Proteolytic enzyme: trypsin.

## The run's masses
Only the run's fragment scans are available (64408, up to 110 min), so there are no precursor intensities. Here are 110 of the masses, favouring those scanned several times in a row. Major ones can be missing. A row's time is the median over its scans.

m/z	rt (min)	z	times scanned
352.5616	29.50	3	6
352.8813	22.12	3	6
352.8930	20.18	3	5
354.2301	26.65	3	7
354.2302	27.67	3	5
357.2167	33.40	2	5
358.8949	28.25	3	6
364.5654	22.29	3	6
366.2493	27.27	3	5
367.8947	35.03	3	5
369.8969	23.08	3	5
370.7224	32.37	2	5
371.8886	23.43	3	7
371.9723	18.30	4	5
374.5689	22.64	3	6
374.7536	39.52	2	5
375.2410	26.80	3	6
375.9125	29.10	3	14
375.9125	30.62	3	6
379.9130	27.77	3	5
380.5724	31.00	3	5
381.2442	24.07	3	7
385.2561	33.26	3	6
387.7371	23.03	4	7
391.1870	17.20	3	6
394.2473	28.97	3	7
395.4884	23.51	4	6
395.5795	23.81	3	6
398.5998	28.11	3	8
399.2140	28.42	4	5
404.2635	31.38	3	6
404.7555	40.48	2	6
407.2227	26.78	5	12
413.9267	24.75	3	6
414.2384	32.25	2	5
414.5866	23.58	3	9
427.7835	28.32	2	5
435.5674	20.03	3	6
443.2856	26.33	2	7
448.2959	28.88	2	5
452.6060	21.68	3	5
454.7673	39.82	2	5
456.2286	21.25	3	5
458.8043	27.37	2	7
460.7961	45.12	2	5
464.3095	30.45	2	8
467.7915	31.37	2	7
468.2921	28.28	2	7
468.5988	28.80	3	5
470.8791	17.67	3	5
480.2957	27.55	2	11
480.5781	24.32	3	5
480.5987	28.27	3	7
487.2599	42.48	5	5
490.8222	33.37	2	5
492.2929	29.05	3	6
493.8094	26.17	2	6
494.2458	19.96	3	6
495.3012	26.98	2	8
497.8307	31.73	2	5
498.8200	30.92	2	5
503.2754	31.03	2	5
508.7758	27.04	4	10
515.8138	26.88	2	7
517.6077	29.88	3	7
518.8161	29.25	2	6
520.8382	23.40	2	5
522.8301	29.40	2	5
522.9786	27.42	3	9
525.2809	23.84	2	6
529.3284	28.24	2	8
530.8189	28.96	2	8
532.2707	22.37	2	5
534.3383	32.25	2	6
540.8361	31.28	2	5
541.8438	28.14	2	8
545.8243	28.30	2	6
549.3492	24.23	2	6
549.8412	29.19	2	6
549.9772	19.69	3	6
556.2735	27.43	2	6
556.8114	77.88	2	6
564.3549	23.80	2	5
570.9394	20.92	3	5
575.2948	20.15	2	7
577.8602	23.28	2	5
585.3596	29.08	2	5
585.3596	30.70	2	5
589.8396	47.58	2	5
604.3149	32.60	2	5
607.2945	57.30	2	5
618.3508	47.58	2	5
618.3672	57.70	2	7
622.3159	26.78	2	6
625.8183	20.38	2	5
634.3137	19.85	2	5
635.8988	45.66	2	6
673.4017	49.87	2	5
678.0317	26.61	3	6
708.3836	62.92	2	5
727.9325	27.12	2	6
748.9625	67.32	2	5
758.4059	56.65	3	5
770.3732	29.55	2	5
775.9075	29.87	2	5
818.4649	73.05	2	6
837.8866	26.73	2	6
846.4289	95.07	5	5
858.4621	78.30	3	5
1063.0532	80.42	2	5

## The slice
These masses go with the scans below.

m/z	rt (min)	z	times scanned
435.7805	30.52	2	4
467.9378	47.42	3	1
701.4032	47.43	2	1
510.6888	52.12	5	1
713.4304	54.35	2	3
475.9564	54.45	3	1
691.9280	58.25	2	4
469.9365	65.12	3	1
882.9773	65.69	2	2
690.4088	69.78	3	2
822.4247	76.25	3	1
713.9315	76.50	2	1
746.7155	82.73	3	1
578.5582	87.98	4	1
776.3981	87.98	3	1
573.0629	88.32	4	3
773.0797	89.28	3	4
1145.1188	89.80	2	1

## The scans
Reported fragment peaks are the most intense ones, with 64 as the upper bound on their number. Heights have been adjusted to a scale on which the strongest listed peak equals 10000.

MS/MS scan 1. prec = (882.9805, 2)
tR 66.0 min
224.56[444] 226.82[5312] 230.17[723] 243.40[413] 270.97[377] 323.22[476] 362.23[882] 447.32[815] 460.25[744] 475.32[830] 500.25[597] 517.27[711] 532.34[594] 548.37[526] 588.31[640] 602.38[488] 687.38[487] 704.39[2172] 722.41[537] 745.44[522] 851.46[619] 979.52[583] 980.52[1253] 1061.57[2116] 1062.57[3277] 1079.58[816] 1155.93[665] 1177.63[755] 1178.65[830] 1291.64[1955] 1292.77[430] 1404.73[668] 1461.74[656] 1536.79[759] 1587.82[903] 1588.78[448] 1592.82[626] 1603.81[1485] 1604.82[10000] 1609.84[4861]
Peak assignments: y4 at 460.25 | y5 +G at 517.27 | y6 +A at 588.31 | y7 +V at 687.38 | y10 +FQV at 1061.57 | b1 +(tmtpro)-G at 362.23 | b2 +L at 475.32 | b3 +G at 532.34 | b5 +GD at 704.39 | b6 +F at 851.46 | b7 +Q at 979.52 | b9 +VV at 1177.63 | y5-NH3 at 500.25 | a2 at 447.32
Best candidate: (tmtpro)-GLGGDFQVVAGPSTR
Conf.: confident

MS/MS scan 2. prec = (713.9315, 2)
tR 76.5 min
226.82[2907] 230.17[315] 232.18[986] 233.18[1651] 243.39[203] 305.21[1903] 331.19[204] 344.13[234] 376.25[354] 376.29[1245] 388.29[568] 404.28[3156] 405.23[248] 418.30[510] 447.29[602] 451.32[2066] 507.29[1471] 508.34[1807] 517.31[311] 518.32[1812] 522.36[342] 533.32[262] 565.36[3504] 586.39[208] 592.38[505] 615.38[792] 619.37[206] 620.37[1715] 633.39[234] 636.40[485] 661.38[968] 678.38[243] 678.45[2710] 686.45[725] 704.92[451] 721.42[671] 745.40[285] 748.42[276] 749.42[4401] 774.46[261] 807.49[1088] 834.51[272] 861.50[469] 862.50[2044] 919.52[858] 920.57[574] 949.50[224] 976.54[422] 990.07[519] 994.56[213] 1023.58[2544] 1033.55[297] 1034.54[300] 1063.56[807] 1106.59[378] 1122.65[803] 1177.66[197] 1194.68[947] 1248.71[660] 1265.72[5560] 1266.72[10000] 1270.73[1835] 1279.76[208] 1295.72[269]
Peak assignments: y1 +K(tmtpro) at 451.32 | y2 +G at 508.34 | y3 +G at 565.36 | y4 +L at 678.45 | y5 +E at 807.49 | y6 +L at 920.57 | y7 +C at 1023.58 | b1 +(tmtpro)-V at 404.28 | b2 +C at 507.29 | b3 +L at 620.37 | b4 +E at 749.42 | b5 +L at 862.50 | b6 +G at 919.52 | b7 +G at 976.54 | a1 at 376.29 | a3 at 592.38 | a4 at 721.42 | a5 at 834.51 | p-H2O++ at 704.92 | cleaved tag at 305.21
Best candidate: (tmtpro)-VCLELGGK(tmtpro)
Conf.: confident

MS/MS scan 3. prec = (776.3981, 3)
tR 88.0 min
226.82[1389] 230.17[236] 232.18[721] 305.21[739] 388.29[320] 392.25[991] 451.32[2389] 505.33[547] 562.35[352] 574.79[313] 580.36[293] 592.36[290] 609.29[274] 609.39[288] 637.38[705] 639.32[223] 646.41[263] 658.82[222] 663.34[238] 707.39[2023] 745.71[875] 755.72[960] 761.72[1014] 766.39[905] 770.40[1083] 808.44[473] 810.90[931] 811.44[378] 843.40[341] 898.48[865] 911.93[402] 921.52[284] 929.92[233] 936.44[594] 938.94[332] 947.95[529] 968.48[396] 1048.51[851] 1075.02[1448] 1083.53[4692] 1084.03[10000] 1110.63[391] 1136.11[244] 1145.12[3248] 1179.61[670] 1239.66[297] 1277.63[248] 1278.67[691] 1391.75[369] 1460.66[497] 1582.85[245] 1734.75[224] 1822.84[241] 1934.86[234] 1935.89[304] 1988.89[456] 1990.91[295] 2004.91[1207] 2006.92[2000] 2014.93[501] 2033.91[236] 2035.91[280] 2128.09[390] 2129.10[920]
Peak assignments: none
Best candidate: unassigned

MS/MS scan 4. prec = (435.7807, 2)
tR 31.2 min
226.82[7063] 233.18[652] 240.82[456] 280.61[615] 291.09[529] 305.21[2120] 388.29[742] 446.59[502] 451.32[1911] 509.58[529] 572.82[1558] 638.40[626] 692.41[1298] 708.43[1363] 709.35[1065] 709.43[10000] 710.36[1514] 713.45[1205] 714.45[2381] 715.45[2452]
Peak assignments: none
Best candidate: unidentified

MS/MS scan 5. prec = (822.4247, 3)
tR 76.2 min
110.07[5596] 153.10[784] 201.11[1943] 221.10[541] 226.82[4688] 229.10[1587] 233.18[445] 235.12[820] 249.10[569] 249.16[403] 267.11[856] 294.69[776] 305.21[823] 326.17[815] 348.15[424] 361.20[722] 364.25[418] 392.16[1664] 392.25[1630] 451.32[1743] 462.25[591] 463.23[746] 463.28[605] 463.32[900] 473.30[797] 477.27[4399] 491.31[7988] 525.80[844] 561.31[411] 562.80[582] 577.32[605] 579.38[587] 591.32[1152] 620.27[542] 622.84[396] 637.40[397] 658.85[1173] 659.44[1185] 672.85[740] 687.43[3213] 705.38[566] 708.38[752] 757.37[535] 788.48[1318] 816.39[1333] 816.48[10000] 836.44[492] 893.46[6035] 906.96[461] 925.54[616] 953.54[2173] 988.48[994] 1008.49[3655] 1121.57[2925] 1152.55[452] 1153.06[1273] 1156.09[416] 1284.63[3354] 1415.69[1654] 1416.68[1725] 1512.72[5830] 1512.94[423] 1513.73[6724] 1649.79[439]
Peak assignments: y2 +WR at 361.20 | y3 +T at 462.25 | y4 +V at 561.31 | y5 +F at 708.38 | y6 +Q at 836.44 | y7 +G at 893.46 | y8 +D at 1008.49 | y9 +I at 1121.57 | y10 +Y at 1284.63 | y11 +M at 1415.69 | y12 +P at 1512.72 | y13 +H at 1649.79 | b1 +(tmtpro)-S at 392.25 | b2 +V at 491.31 | b4 +PV at 687.43 | b5 +Q(deam) at 816.48 | b6 +H at 953.54 | b6++ at 477.27 | b7++ +P at 525.80 | b8++ +M at 591.32 | b9++ +Y at 672.85 | y13-H2O++ at 816.39 | b2-H2O at 473.30 | a1 at 364.25 | a2 at 463.32 | a4 at 659.44 | a5 at 788.48 | a6 at 925.54 | internal-PM-CO at 201.11 | internal-PM at 229.10 | internal-HP at 235.12 | internal-Q(deam)H at 267.11 | internal-PVQ(deam) at 326.17 | internal-PMY at 392.16 | internal-PVQ(deam)H at 463.23 | internal-PMYID at 620.27 | immonium H at 110.07 | cleaved tag at 305.21 | y11 M+1 at 1416.68 | y12 M+1 at 1513.73
Best candidate: (tmtpro)-SVPVQ(deam)HPMYIDGQFVTWR
Conf.: confident

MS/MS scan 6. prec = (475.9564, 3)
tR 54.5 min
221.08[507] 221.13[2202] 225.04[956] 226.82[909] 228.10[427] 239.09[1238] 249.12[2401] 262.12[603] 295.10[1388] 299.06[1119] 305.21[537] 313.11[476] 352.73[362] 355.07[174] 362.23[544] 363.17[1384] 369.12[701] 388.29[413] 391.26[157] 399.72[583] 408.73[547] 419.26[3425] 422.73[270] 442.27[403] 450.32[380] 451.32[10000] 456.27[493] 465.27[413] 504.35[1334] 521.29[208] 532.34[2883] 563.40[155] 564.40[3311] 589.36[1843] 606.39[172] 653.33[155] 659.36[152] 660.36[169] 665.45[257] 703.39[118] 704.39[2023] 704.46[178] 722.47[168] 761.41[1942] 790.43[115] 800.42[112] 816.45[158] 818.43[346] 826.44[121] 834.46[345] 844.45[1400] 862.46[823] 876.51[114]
Peak assignments: y1 +K(tmtpro) at 451.32 | y2 +L at 564.40 | y3 +T at 665.45 | y4 +G at 722.47 | b1 +(tmtpro)-G at 362.23 | b2 +G at 419.26 | b3 +L at 532.34 | b4 +G at 589.36 | b5 +D at 704.39 | b6 +G at 761.41 | b7 +T at 862.46 | y4-H2O at 704.46 | y4-H2O++ at 352.73 | y6-H2O at 876.51 | b7-H2O at 844.45 | a2 at 391.26 | a3 at 504.35 | a7 at 834.46 | cleaved tag at 305.21
Best candidate: (tmtpro)-GGLGDGTLK(tmtpro)
Conf.: confident

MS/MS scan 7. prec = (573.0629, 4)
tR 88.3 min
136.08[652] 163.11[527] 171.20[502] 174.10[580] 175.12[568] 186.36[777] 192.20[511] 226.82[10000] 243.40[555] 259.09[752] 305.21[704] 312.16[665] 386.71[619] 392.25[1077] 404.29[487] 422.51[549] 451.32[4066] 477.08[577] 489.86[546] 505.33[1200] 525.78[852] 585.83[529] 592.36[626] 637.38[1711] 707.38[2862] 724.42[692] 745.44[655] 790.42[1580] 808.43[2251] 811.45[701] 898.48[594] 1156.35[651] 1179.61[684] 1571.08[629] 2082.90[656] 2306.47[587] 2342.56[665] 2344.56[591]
Peak assignments: y1 +K(tmtpro) at 451.32 | y3 +GE at 637.38 | y4 +S at 724.42 | y5 +S at 811.45 | y6 +S at 898.48 | b1 +(tmtpro)-S at 392.25 | b2 +L at 505.33 | b3 +S at 592.36 | b4 +D at 707.38 | b5 +T at 808.43 | b8 +LEE at 1179.61 | b5-H2O at 790.42 | internal-EE at 259.09 | cleaved tag at 305.21
Best candidate: (tmtpro)-SLSDTLEEVLSSSGEK(tmtpro)
Conf.: confident

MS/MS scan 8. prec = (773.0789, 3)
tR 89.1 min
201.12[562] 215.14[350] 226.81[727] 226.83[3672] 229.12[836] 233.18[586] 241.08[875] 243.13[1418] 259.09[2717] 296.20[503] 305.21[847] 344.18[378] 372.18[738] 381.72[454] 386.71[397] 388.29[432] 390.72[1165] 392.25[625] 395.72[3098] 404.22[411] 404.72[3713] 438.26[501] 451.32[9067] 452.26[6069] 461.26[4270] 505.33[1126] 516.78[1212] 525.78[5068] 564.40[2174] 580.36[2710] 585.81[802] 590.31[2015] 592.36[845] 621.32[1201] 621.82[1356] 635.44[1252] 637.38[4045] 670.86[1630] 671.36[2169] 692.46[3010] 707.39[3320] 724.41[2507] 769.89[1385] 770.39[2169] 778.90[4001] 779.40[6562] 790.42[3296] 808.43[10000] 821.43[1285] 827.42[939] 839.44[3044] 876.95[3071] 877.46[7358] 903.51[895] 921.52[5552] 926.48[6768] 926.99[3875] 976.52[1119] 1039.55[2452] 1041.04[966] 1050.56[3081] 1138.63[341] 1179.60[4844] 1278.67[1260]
Compared with scan 7, this peptide measures about 27.99 Da heavier. The peaks in common include scan 7's b2, b3, b4, b5, b8, y1, y3 and y4. Moved by the same mass: that scan's y5 to 839.44, y6 to 926.48.
Peak assignments: y1 +K(tmtpro) at 451.32 | y2 +E at 580.36 | y3 +G at 637.38 | y4 +S at 724.41 | y5 +S(fo) at 839.44 | y6 +S at 926.48 | y7 +L at 1039.55 | y8 +V at 1138.63 | b1 +(tmtpro)-S at 392.25 | b2 +L at 505.33 | b3 +S at 592.36 | b4 +D at 707.39 | b5 +T at 808.43 | b6 +L at 921.52 | b7 +E at 1050.56 | b8 +E at 1179.60 | b9 +V at 1278.67 | y5-H2O at 821.43 | b5-H2O at 790.42 | b6-H2O at 903.51 | internal-LS at 201.12 | internal-TL at 215.14 | internal-EV at 229.12 | internal-EE-H2O at 241.08 | internal-LE at 243.13 | internal-EE at 259.09 | internal-TLE at 344.18 | internal-LEE at 372.18 | cleaved tag at 305.21
Best candidate: (tmtpro)-SLSDTLEEVLSS(fo)SGEK(tmtpro)
Conf.: probable

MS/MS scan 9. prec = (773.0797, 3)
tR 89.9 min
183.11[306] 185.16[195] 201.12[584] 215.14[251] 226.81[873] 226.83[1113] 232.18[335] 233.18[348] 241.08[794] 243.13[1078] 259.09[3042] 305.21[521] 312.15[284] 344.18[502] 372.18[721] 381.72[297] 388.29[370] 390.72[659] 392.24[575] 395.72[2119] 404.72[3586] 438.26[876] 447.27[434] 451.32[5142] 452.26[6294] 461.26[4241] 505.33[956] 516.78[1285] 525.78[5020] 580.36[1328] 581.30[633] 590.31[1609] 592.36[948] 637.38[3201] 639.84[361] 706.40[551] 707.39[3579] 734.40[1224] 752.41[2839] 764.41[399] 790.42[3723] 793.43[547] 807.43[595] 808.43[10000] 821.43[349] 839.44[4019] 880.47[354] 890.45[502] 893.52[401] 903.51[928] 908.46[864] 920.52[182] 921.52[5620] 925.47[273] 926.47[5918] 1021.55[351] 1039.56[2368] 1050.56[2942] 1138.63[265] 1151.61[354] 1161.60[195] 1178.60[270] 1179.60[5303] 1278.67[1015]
Same precursor as scan 8. A modification may sit on another residue here, which would move the fragments between the two sites. The peaks in common include scan 8's b9, y1, y2, y3, y5, y6, y7 and y8.
Peak assignments: y1 +K(tmtpro) at 451.32 | y2 +E at 580.36 | y3 +G at 637.38 | y4 +S(fo) at 752.41 | y5 +S at 839.44 | y6 +S at 926.47 | y7 +L at 1039.56 | y8 +V at 1138.63 | b1 +(tmtpro)-S at 392.24 | b2 +L at 505.33 | b3 +S at 592.36 | b4 +D at 707.39 | b5 +T at 808.43 | b6 +L at 921.52 | b7 +E at 1050.56 | b8 +E at 1179.60 | b9 +V at 1278.67 | y4-H2O at 734.40 | y5-H2O at 821.43 | y6-H2O at 908.46 | y7-H2O at 1021.55 | b5-H2O at 790.42 | b6-H2O at 903.51 | b8-H2O at 1161.60 | a6 at 893.52 | a8 at 1151.61 | internal-LS-H2O at 183.11 | internal-LS at 201.12 | internal-TL at 215.14 | internal-EE-H2O at 241.08 | internal-LE at 243.13 | internal-EE at 259.09 | internal-TLE at 344.18 | internal-LEE at 372.18 | cleaved tag at 305.21
Best candidate: (tmtpro)-SLSDTLEEVLSSS(fo)GEK(tmtpro)
Conf.: probable

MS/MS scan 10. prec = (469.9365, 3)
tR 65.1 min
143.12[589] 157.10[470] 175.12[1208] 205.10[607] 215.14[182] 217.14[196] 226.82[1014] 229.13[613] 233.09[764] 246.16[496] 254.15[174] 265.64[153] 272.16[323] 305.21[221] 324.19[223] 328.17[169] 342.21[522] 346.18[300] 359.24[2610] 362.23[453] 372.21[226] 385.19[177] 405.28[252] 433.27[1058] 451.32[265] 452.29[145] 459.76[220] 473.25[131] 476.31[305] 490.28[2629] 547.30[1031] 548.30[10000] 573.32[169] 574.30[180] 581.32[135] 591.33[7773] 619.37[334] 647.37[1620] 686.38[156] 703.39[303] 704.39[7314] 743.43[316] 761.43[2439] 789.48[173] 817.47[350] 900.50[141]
Peak assignments: y1 +R at 175.12 | y2 +A at 246.16 | y3 +I at 359.24 | y4 +M at 490.28 | y5 +T at 591.33 | y7 +GI at 761.43 | b1 +(tmtpro)-G at 362.23 | b2 +A at 433.27 | b3 +D at 548.30 | b4 +V at 647.37 | b5 +G at 704.39 | b6 +I at 817.47 | y2-NH3 at 229.13 | y3-NH3 at 342.21 | y4-NH3 at 473.25 | y5-H2O at 573.32 | y5-NH3 at 574.30 | y7-H2O at 743.43 | y7-H2O++ at 372.21 | b5-H2O at 686.38 | b7-H2O at 900.50 | a2 at 405.28 | a4 at 619.37 | a6 at 789.48 | internal-VG at 157.10 | internal-TM-CO at 205.10 | internal-IT at 215.14 | internal-TM at 233.09 | internal-GIT-H2O at 254.15 | internal-GIT at 272.16 | internal-ITM-H2O at 328.17 | internal-ITM at 346.18 | cleaved tag at 305.21
Best candidate: (tmtpro)-GADVGITMIAR
Conf.: confident

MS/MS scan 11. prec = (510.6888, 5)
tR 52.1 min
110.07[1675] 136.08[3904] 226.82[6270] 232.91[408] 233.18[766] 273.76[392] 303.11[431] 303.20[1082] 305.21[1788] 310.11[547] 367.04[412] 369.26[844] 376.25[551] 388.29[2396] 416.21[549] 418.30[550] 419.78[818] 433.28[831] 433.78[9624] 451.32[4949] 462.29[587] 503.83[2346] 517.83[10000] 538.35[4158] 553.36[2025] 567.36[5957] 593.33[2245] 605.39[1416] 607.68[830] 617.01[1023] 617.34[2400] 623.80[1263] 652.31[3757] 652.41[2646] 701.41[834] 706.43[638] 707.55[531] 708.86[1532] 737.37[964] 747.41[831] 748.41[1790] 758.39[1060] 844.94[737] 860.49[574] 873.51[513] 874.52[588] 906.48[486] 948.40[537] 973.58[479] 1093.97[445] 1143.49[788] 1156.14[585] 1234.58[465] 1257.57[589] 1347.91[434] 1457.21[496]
Peak assignments: none
Best candidate: not identified

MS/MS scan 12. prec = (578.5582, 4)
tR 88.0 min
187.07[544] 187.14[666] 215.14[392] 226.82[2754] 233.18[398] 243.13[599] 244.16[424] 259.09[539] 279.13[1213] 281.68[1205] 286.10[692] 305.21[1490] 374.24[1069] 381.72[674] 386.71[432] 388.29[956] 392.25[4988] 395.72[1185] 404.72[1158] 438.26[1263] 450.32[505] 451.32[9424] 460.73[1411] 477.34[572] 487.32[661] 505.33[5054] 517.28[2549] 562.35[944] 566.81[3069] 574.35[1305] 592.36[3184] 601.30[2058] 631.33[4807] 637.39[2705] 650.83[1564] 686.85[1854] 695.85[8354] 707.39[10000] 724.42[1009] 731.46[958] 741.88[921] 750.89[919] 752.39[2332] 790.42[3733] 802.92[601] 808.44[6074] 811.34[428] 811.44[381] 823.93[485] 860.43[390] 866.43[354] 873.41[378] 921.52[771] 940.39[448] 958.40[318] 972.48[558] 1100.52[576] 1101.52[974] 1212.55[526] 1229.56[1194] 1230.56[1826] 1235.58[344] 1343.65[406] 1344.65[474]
Peak assignments: none
Best candidate: no confident match

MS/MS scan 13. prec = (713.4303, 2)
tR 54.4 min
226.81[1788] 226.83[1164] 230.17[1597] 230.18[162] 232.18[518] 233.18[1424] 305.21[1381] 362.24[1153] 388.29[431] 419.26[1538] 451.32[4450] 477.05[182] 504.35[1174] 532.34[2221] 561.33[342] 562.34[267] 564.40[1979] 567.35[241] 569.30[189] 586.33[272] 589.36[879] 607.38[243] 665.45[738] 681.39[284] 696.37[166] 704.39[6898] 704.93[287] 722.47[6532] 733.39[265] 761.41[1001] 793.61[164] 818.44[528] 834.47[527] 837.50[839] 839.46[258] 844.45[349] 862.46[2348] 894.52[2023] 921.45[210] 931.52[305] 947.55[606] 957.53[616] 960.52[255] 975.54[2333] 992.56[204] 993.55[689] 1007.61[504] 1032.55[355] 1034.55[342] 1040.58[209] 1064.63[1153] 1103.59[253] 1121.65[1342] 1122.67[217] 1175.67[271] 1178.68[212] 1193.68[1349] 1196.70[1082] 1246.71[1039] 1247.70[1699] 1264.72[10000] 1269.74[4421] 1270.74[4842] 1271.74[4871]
The same neutral mass as scan 6, at another charge and at about the same time. Recurring here: that scan's b4, b5, b6, b7, y1, y2, y3 and y4.
Peak assignments: y1 +K(tmtpro) at 451.32 | y2 +L at 564.40 | y3 +T at 665.45 | y4 +G at 722.47 | y5 +D at 837.50 | y6 +G at 894.52 | y7 +L at 1007.61 | y8 +G at 1064.63 | b1 +(tmtpro)-G at 362.24 | b2 +G at 419.26 | b3 +L at 532.34 | b4 +G at 589.36 | b5 +D at 704.39 | b6 +G at 761.41 | b7 +T at 862.46 | b8 +L at 975.54 | b7-H2O at 844.45 | b8-H2O at 957.53 | a3 at 504.35 | a7 at 834.47 | a8 at 947.55 | cleaved tag at 305.21
Best candidate: (tmtpro)-GGLGDGTLK(tmtpro)
Conf.: confident

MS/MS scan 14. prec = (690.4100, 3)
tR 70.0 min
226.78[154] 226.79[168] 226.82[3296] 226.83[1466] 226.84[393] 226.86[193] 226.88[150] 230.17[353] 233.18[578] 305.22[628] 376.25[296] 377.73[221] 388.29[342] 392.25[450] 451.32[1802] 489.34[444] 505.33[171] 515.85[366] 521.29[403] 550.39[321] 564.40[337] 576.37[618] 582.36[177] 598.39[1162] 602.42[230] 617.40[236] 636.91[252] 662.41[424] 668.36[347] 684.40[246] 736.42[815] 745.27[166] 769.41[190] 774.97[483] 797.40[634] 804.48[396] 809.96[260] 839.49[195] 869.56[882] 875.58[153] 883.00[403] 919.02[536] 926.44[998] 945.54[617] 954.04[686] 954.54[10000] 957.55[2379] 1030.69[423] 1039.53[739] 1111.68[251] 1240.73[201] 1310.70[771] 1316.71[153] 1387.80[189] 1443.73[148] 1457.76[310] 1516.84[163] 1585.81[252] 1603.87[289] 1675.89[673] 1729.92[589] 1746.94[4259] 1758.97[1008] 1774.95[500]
Peak assignments: y1 +K(tmtpro) at 451.32 | y2 +F at 598.39 | y3 +K(tmtpro) at 1030.69 | y3++ at 515.85 | y5++ +EI at 636.91 | y7++ +FE at 774.97 | y8++ +E at 839.49 | b1 +(tmtpro)-S at 392.25 | b2 +E at 521.29 | b3 +F at 668.36 | b4 +E at 797.40 | b5 +E at 926.44 | b6 +I at 1039.53 | b7++ +K(tmtpro) at 736.42 | b8++ +F at 809.96 | a4 at 769.41 | p-H2O+++ at 684.40 | internal-EEIK(tmtpro) at 804.48 | cleaved tag at 305.22
Best candidate: (tmtpro)-SEFEEIK(tmtpro)FK(tmtpro)
Conf.: confident

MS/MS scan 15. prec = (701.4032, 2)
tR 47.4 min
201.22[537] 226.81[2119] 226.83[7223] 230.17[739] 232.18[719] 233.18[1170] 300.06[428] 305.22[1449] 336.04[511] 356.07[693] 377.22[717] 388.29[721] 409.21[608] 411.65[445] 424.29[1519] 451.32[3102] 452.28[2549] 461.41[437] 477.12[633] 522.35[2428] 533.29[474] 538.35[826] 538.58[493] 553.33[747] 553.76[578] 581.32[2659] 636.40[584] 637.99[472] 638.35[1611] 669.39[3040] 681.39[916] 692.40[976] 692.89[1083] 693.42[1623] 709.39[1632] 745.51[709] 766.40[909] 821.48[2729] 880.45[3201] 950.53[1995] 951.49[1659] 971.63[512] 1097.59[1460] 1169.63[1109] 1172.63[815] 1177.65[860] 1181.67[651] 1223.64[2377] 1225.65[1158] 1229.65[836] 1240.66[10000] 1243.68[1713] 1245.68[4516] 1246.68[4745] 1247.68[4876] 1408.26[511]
Peak assignments: y1 +K(tmtpro) at 451.32 | y2 +A at 522.35 | y3 +N at 636.40 | y4 +G at 693.42 | y6 +GA at 821.48 | y7 +E at 950.53 | b1 +(tmtpro)-F at 452.28 | b2 +E at 581.32 | b3 +G at 638.35 | b4 +A at 709.39 | b5 +G at 766.40 | b6 +N at 880.45 | b7 +A at 951.49 | a1 at 424.29 | a2 at 553.33 | a4 at 681.39 | p-H2O++ at 692.40 | p-NH3++ at 692.89 | cleaved tag at 305.22
Best candidate: (tmtpro)-FEGAGNAK(tmtpro)
Conf.: confident

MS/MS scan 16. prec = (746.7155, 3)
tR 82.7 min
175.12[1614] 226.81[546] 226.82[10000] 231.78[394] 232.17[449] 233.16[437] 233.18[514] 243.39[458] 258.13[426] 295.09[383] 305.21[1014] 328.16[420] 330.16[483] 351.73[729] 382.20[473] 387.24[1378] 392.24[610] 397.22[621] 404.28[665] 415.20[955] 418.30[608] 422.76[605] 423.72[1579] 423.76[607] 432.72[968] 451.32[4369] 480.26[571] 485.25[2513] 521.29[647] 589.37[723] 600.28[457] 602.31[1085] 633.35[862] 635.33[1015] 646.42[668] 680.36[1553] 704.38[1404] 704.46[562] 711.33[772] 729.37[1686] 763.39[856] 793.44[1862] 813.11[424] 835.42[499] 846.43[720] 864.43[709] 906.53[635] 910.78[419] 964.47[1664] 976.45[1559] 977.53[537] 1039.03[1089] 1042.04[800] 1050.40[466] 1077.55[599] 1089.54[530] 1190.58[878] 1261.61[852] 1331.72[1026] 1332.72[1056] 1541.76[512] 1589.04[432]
Peak assignments: y1 +R at 175.12 | y3 +YF at 485.25 | y4 +N(deam) at 600.28 | y7 +TFQ at 976.45 | y8 +I at 1089.54 | y9 +T at 1190.58 | y10 +A at 1261.61 | b1 +(tmtpro)-S at 392.24 | b2 +E at 521.29 | b3 +N at 635.33 | b4 +Q at 763.39 | b5 +T at 864.43 | b6 +L at 977.53 | y12-H2O++ at 729.37 | b5-H2O at 846.43 | cleaved tag at 305.21
Best candidate: (tmtpro)-SENQTLATITFQN(deam)YFR
Conf.: confident

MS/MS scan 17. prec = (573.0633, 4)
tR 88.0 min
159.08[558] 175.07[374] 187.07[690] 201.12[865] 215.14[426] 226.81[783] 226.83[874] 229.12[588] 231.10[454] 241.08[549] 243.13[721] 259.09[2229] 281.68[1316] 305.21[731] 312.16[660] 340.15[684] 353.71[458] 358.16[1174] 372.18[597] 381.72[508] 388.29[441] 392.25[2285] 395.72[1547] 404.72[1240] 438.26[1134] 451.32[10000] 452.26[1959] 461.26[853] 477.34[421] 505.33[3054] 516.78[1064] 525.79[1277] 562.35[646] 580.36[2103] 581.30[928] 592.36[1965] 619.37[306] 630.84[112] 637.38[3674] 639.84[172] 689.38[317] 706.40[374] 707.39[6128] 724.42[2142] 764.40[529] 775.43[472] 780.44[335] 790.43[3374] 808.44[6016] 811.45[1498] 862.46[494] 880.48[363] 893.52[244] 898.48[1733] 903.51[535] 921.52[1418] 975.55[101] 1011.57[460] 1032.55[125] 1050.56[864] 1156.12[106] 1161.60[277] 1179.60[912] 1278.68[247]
Same precursor as scan 7 and at about the same time. Shared peaks include scan 7's b4, b5, b8, y1, y3, y4, y5 and y6.
Peak assignments: y1 +K(tmtpro) at 451.32 | y2 +E at 580.36 | y3 +G at 637.38 | y4 +S at 724.42 | y5 +S at 811.45 | y6 +S at 898.48 | y7 +L at 1011.57 | b1 +(tmtpro)-S at 392.25 | b2 +L at 505.33 | b3 +S at 592.36 | b4 +D at 707.39 | b5 +T at 808.44 | b6 +L at 921.52 | b7 +E at 1050.56 | b8 +E at 1179.60 | b9 +V at 1278.68 | y2-H2O at 562.35 | y2-H2O++ at 281.68 | y3-H2O at 619.37 | y4-H2O at 706.40 | y4-H2O++ at 353.71 | y6-H2O at 880.48 | b4-H2O at 689.38 | b5-H2O at 790.43 | b6-H2O at 903.51 | b7-H2O at 1032.55 | b8-H2O at 1161.60 | a2 at 477.34 | a5 at 780.44 | a6 at 893.52 | internal-GE-CO at 159.08 | internal-SS at 175.07 | internal-GE at 187.07 | internal-LS at 201.12 | internal-TL at 215.14 | internal-EV at 229.12 | internal-EE-CO at 231.10 | internal-EE-H2O at 241.08 | internal-LE at 243.13 | internal-EE at 259.09 | internal-EEV-H2O at 340.15 | internal-EEV at 358.16 | internal-LEE at 372.18 | cleaved tag at 305.21
Best candidate: (tmtpro)-SLSDTLEEVLSSSGEK(tmtpro)
Conf.: confident

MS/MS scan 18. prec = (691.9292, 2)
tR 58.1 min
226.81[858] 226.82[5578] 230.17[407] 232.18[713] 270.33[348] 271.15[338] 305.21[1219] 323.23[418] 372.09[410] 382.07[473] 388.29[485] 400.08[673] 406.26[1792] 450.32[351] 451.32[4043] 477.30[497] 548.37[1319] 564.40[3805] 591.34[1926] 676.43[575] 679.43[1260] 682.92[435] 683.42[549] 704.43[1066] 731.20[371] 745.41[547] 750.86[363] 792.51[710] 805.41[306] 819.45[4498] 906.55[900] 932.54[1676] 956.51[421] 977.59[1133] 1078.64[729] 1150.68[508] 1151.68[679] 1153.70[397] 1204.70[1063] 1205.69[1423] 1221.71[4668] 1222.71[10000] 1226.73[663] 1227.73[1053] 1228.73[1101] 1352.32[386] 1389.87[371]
Peak assignments: y1 +K(tmtpro) at 451.32 | y2 +L at 564.40 | y3 +D at 679.43 | y4 +L at 792.51 | y5 +N at 906.55 | y6 +A at 977.59 | b1 +(tmtpro)-T at 406.26 | b2 +A at 477.30 | b3 +N at 591.34 | b4 +L at 704.43 | b5 +D at 819.45 | b6 +L at 932.54 | a4 at 676.43 | p-H2O++ at 682.92 | p-NH3++ at 683.42 | cleaved tag at 305.21
Best candidate: (tmtpro)-TANLDLK(tmtpro)
Conf.: confident

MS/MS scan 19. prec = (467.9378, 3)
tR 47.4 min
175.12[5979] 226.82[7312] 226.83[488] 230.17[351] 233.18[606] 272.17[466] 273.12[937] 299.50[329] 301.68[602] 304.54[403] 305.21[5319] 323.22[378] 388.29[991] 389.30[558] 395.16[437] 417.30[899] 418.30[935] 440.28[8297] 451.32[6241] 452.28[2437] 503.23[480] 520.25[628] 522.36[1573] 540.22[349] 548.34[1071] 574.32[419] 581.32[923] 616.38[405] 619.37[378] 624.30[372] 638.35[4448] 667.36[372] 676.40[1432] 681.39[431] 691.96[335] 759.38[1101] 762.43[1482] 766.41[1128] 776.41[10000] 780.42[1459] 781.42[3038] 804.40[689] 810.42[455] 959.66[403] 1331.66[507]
Same neutral mass as scan 15, in a different charge state and at about the same time. Recurring here: that scan's b1, b2, b3, b5, y1 and y2.
Peak assignments: y1 +K(tmtpro) at 451.32 | y2 +A at 522.36 | b1 +(tmtpro)-F at 452.28 | b2 +E at 581.32 | b3 +G at 638.35 | b5 +AG at 766.41 | y3-NH3 at 619.37 | y4-NH3 at 676.40 | cleaved tag at 305.21
Best candidate: (tmtpro)-FEGAGNAK(tmtpro)
Conf.: confident

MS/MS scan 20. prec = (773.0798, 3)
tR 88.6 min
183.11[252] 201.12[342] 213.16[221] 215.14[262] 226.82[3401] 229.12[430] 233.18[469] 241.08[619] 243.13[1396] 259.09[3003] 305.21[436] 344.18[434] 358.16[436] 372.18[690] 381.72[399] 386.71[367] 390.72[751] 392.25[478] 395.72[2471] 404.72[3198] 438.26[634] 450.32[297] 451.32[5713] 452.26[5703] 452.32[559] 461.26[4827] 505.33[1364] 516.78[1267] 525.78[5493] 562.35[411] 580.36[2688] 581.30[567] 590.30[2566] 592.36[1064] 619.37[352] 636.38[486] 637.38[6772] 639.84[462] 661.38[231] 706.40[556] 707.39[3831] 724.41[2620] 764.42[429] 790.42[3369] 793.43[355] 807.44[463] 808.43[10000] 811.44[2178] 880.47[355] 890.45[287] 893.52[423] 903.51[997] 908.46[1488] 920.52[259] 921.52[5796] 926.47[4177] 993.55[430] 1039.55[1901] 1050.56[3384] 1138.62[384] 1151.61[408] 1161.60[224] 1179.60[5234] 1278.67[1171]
The same precursor as scan 9. A modification may sit on another residue here, which would move the fragments between the two sites. Recurring here: that scan's b8, b9, y1, y2, y3, y6, y7 and y8.
Peak assignments: y1 +K(tmtpro) at 451.32 | y2 +E at 580.36 | y3 +G at 637.38 | y4 +S at 724.41 | y5 +S at 811.44 | y6 +S(fo) at 926.47 | y7 +L at 1039.55 | y8 +V at 1138.62 | b1 +(tmtpro)-S at 392.25 | b2 +L at 505.33 | b3 +S at 592.36 | b4 +D at 707.39 | b5 +T at 808.43 | b6 +L at 921.52 | b7 +E at 1050.56 | b8 +E at 1179.60 | b9 +V at 1278.67 | y2-H2O at 562.35 | y3-H2O at 619.37 | y4-H2O at 706.40 | y5-H2O at 793.43 | y6-H2O at 908.46 | b5-H2O at 790.42 | b6-H2O at 903.51 | b8-H2O at 1161.60 | a6 at 893.52 | a8 at 1151.61 | internal-LS-H2O at 183.11 | internal-LS at 201.12 | internal-VL at 213.16 | internal-TL at 215.14 | internal-EV at 229.12 | internal-EE-H2O at 241.08 | internal-LE at 243.13 | internal-EE at 259.09 | internal-TLE at 344.18 | internal-EEV at 358.16 | internal-LEE at 372.18 | cleaved tag at 305.21
Best candidate: (tmtpro)-SLSDTLEEVLS(fo)SSGEK(tmtpro)
Conf.: probable

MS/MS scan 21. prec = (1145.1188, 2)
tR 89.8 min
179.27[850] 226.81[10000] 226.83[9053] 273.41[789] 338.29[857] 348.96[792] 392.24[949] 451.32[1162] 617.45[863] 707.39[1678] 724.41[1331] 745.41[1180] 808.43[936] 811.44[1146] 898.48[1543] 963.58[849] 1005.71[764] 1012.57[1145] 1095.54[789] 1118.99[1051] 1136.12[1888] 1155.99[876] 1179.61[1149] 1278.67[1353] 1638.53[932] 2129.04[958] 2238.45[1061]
Same neutral mass as scan 7, in a different charge state. The peaks in common include scan 7's b1, b4, b5, b8, y1, y4 and y6.
Peak assignments: y1 +K(tmtpro) at 451.32 | y4 +SGE at 724.41 | y6 +SS at 898.48 | b1 +(tmtpro)-S at 392.24 | b4 +LSD at 707.39 | b5 +T at 808.43 | b8 +LEE at 1179.61 | b9 +V at 1278.67 | p-H2O++ at 1136.12
Best candidate: (tmtpro)-SLSDTLEEVLSSSGEK(tmtpro)
Conf.: confident

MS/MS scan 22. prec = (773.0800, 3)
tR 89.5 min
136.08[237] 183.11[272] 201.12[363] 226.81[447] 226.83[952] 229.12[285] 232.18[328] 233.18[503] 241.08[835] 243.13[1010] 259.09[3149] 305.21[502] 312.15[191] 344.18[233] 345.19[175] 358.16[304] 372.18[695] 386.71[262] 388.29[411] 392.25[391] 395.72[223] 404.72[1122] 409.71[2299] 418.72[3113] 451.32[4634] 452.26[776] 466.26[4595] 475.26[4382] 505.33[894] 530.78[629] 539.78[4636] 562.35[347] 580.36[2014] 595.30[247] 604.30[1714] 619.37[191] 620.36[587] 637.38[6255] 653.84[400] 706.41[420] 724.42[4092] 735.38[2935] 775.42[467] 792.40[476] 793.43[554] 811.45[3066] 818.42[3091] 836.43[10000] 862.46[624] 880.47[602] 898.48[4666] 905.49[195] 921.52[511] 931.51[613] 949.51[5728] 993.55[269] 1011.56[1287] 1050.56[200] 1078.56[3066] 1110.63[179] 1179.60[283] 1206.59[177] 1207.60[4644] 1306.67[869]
The same precursor as scan 20. A modification may sit on another residue here, which would move the fragments between the two sites. The peaks in common include that scan's b1, b2, y1, y2, y3, y4 and y5.
Peak assignments: y1 +K(tmtpro) at 451.32 | y2 +E at 580.36 | y3 +G at 637.38 | y4 +S at 724.42 | y5 +S at 811.45 | y6 +S at 898.48 | y7 +L at 1011.56 | y8 +V at 1110.63 | b1 +(tmtpro)-S at 392.25 | b2 +L at 505.33 | b3 +S(fo) at 620.36 | b4 +D at 735.38 | b5 +T at 836.43 | b6 +L at 949.51 | b7 +E at 1078.56 | b8 +E at 1207.60 | b9 +V at 1306.67 | y2-H2O at 562.35 | y3-H2O at 619.37 | y4-H2O at 706.41 | y5-H2O at 793.43 | y6-H2O at 880.47 | y7-H2O at 993.55 | b5-H2O at 818.42 | b6-H2O at 931.51 | a6 at 921.52 | a7 at 1050.56 | a8 at 1179.60 | internal-LS-H2O at 183.11 | internal-LS at 201.12 | internal-LS(fo) at 229.12 | internal-EE-H2O at 241.08 | internal-LE at 243.13 | internal-EE at 259.09 | internal-TLE at 344.18 | internal-EEV at 358.16 | internal-LEE at 372.18 | cleaved tag at 305.21
Best candidate: (tmtpro)-SLS(fo)DTLEEVLSSSGEK(tmtpro)
Conf.: probable

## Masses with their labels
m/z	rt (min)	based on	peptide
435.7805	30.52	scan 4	unassigned
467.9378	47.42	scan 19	(tmtpro)-FEGAGNAK(tmtpro)
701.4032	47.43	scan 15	(tmtpro)-FEGAGNAK(tmtpro)
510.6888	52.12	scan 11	unassigned
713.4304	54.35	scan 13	(tmtpro)-GGLGDGTLK(tmtpro)
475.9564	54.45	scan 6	(tmtpro)-GGLGDGTLK(tmtpro)
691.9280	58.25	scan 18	(tmtpro)-TANLDLK(tmtpro)
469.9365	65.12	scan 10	(tmtpro)-GADVGITMIAR
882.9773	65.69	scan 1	(tmtpro)-GLGGDFQVVAGPSTR
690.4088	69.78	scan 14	(tmtpro)-SEFEEIK(tmtpro)FK(tmtpro)
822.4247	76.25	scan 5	(tmtpro)-SVPVQ(deam)HPMYIDGQFVTWR
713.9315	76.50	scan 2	(tmtpro)-VCLELGGK(tmtpro)
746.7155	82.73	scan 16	(tmtpro)-SENQTLATITFQN(deam)YFR
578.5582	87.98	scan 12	unassigned
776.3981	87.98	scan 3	unassigned
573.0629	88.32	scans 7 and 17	(tmtpro)-SLSDTLEEVLSSSGEK(tmtpro)
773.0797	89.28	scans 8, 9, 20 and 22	(tmtpro)-SLSDTLEEVLS(fo)SSGEK(tmtpro)
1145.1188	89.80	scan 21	(tmtpro)-SLSDTLEEVLSSSGEK(tmtpro)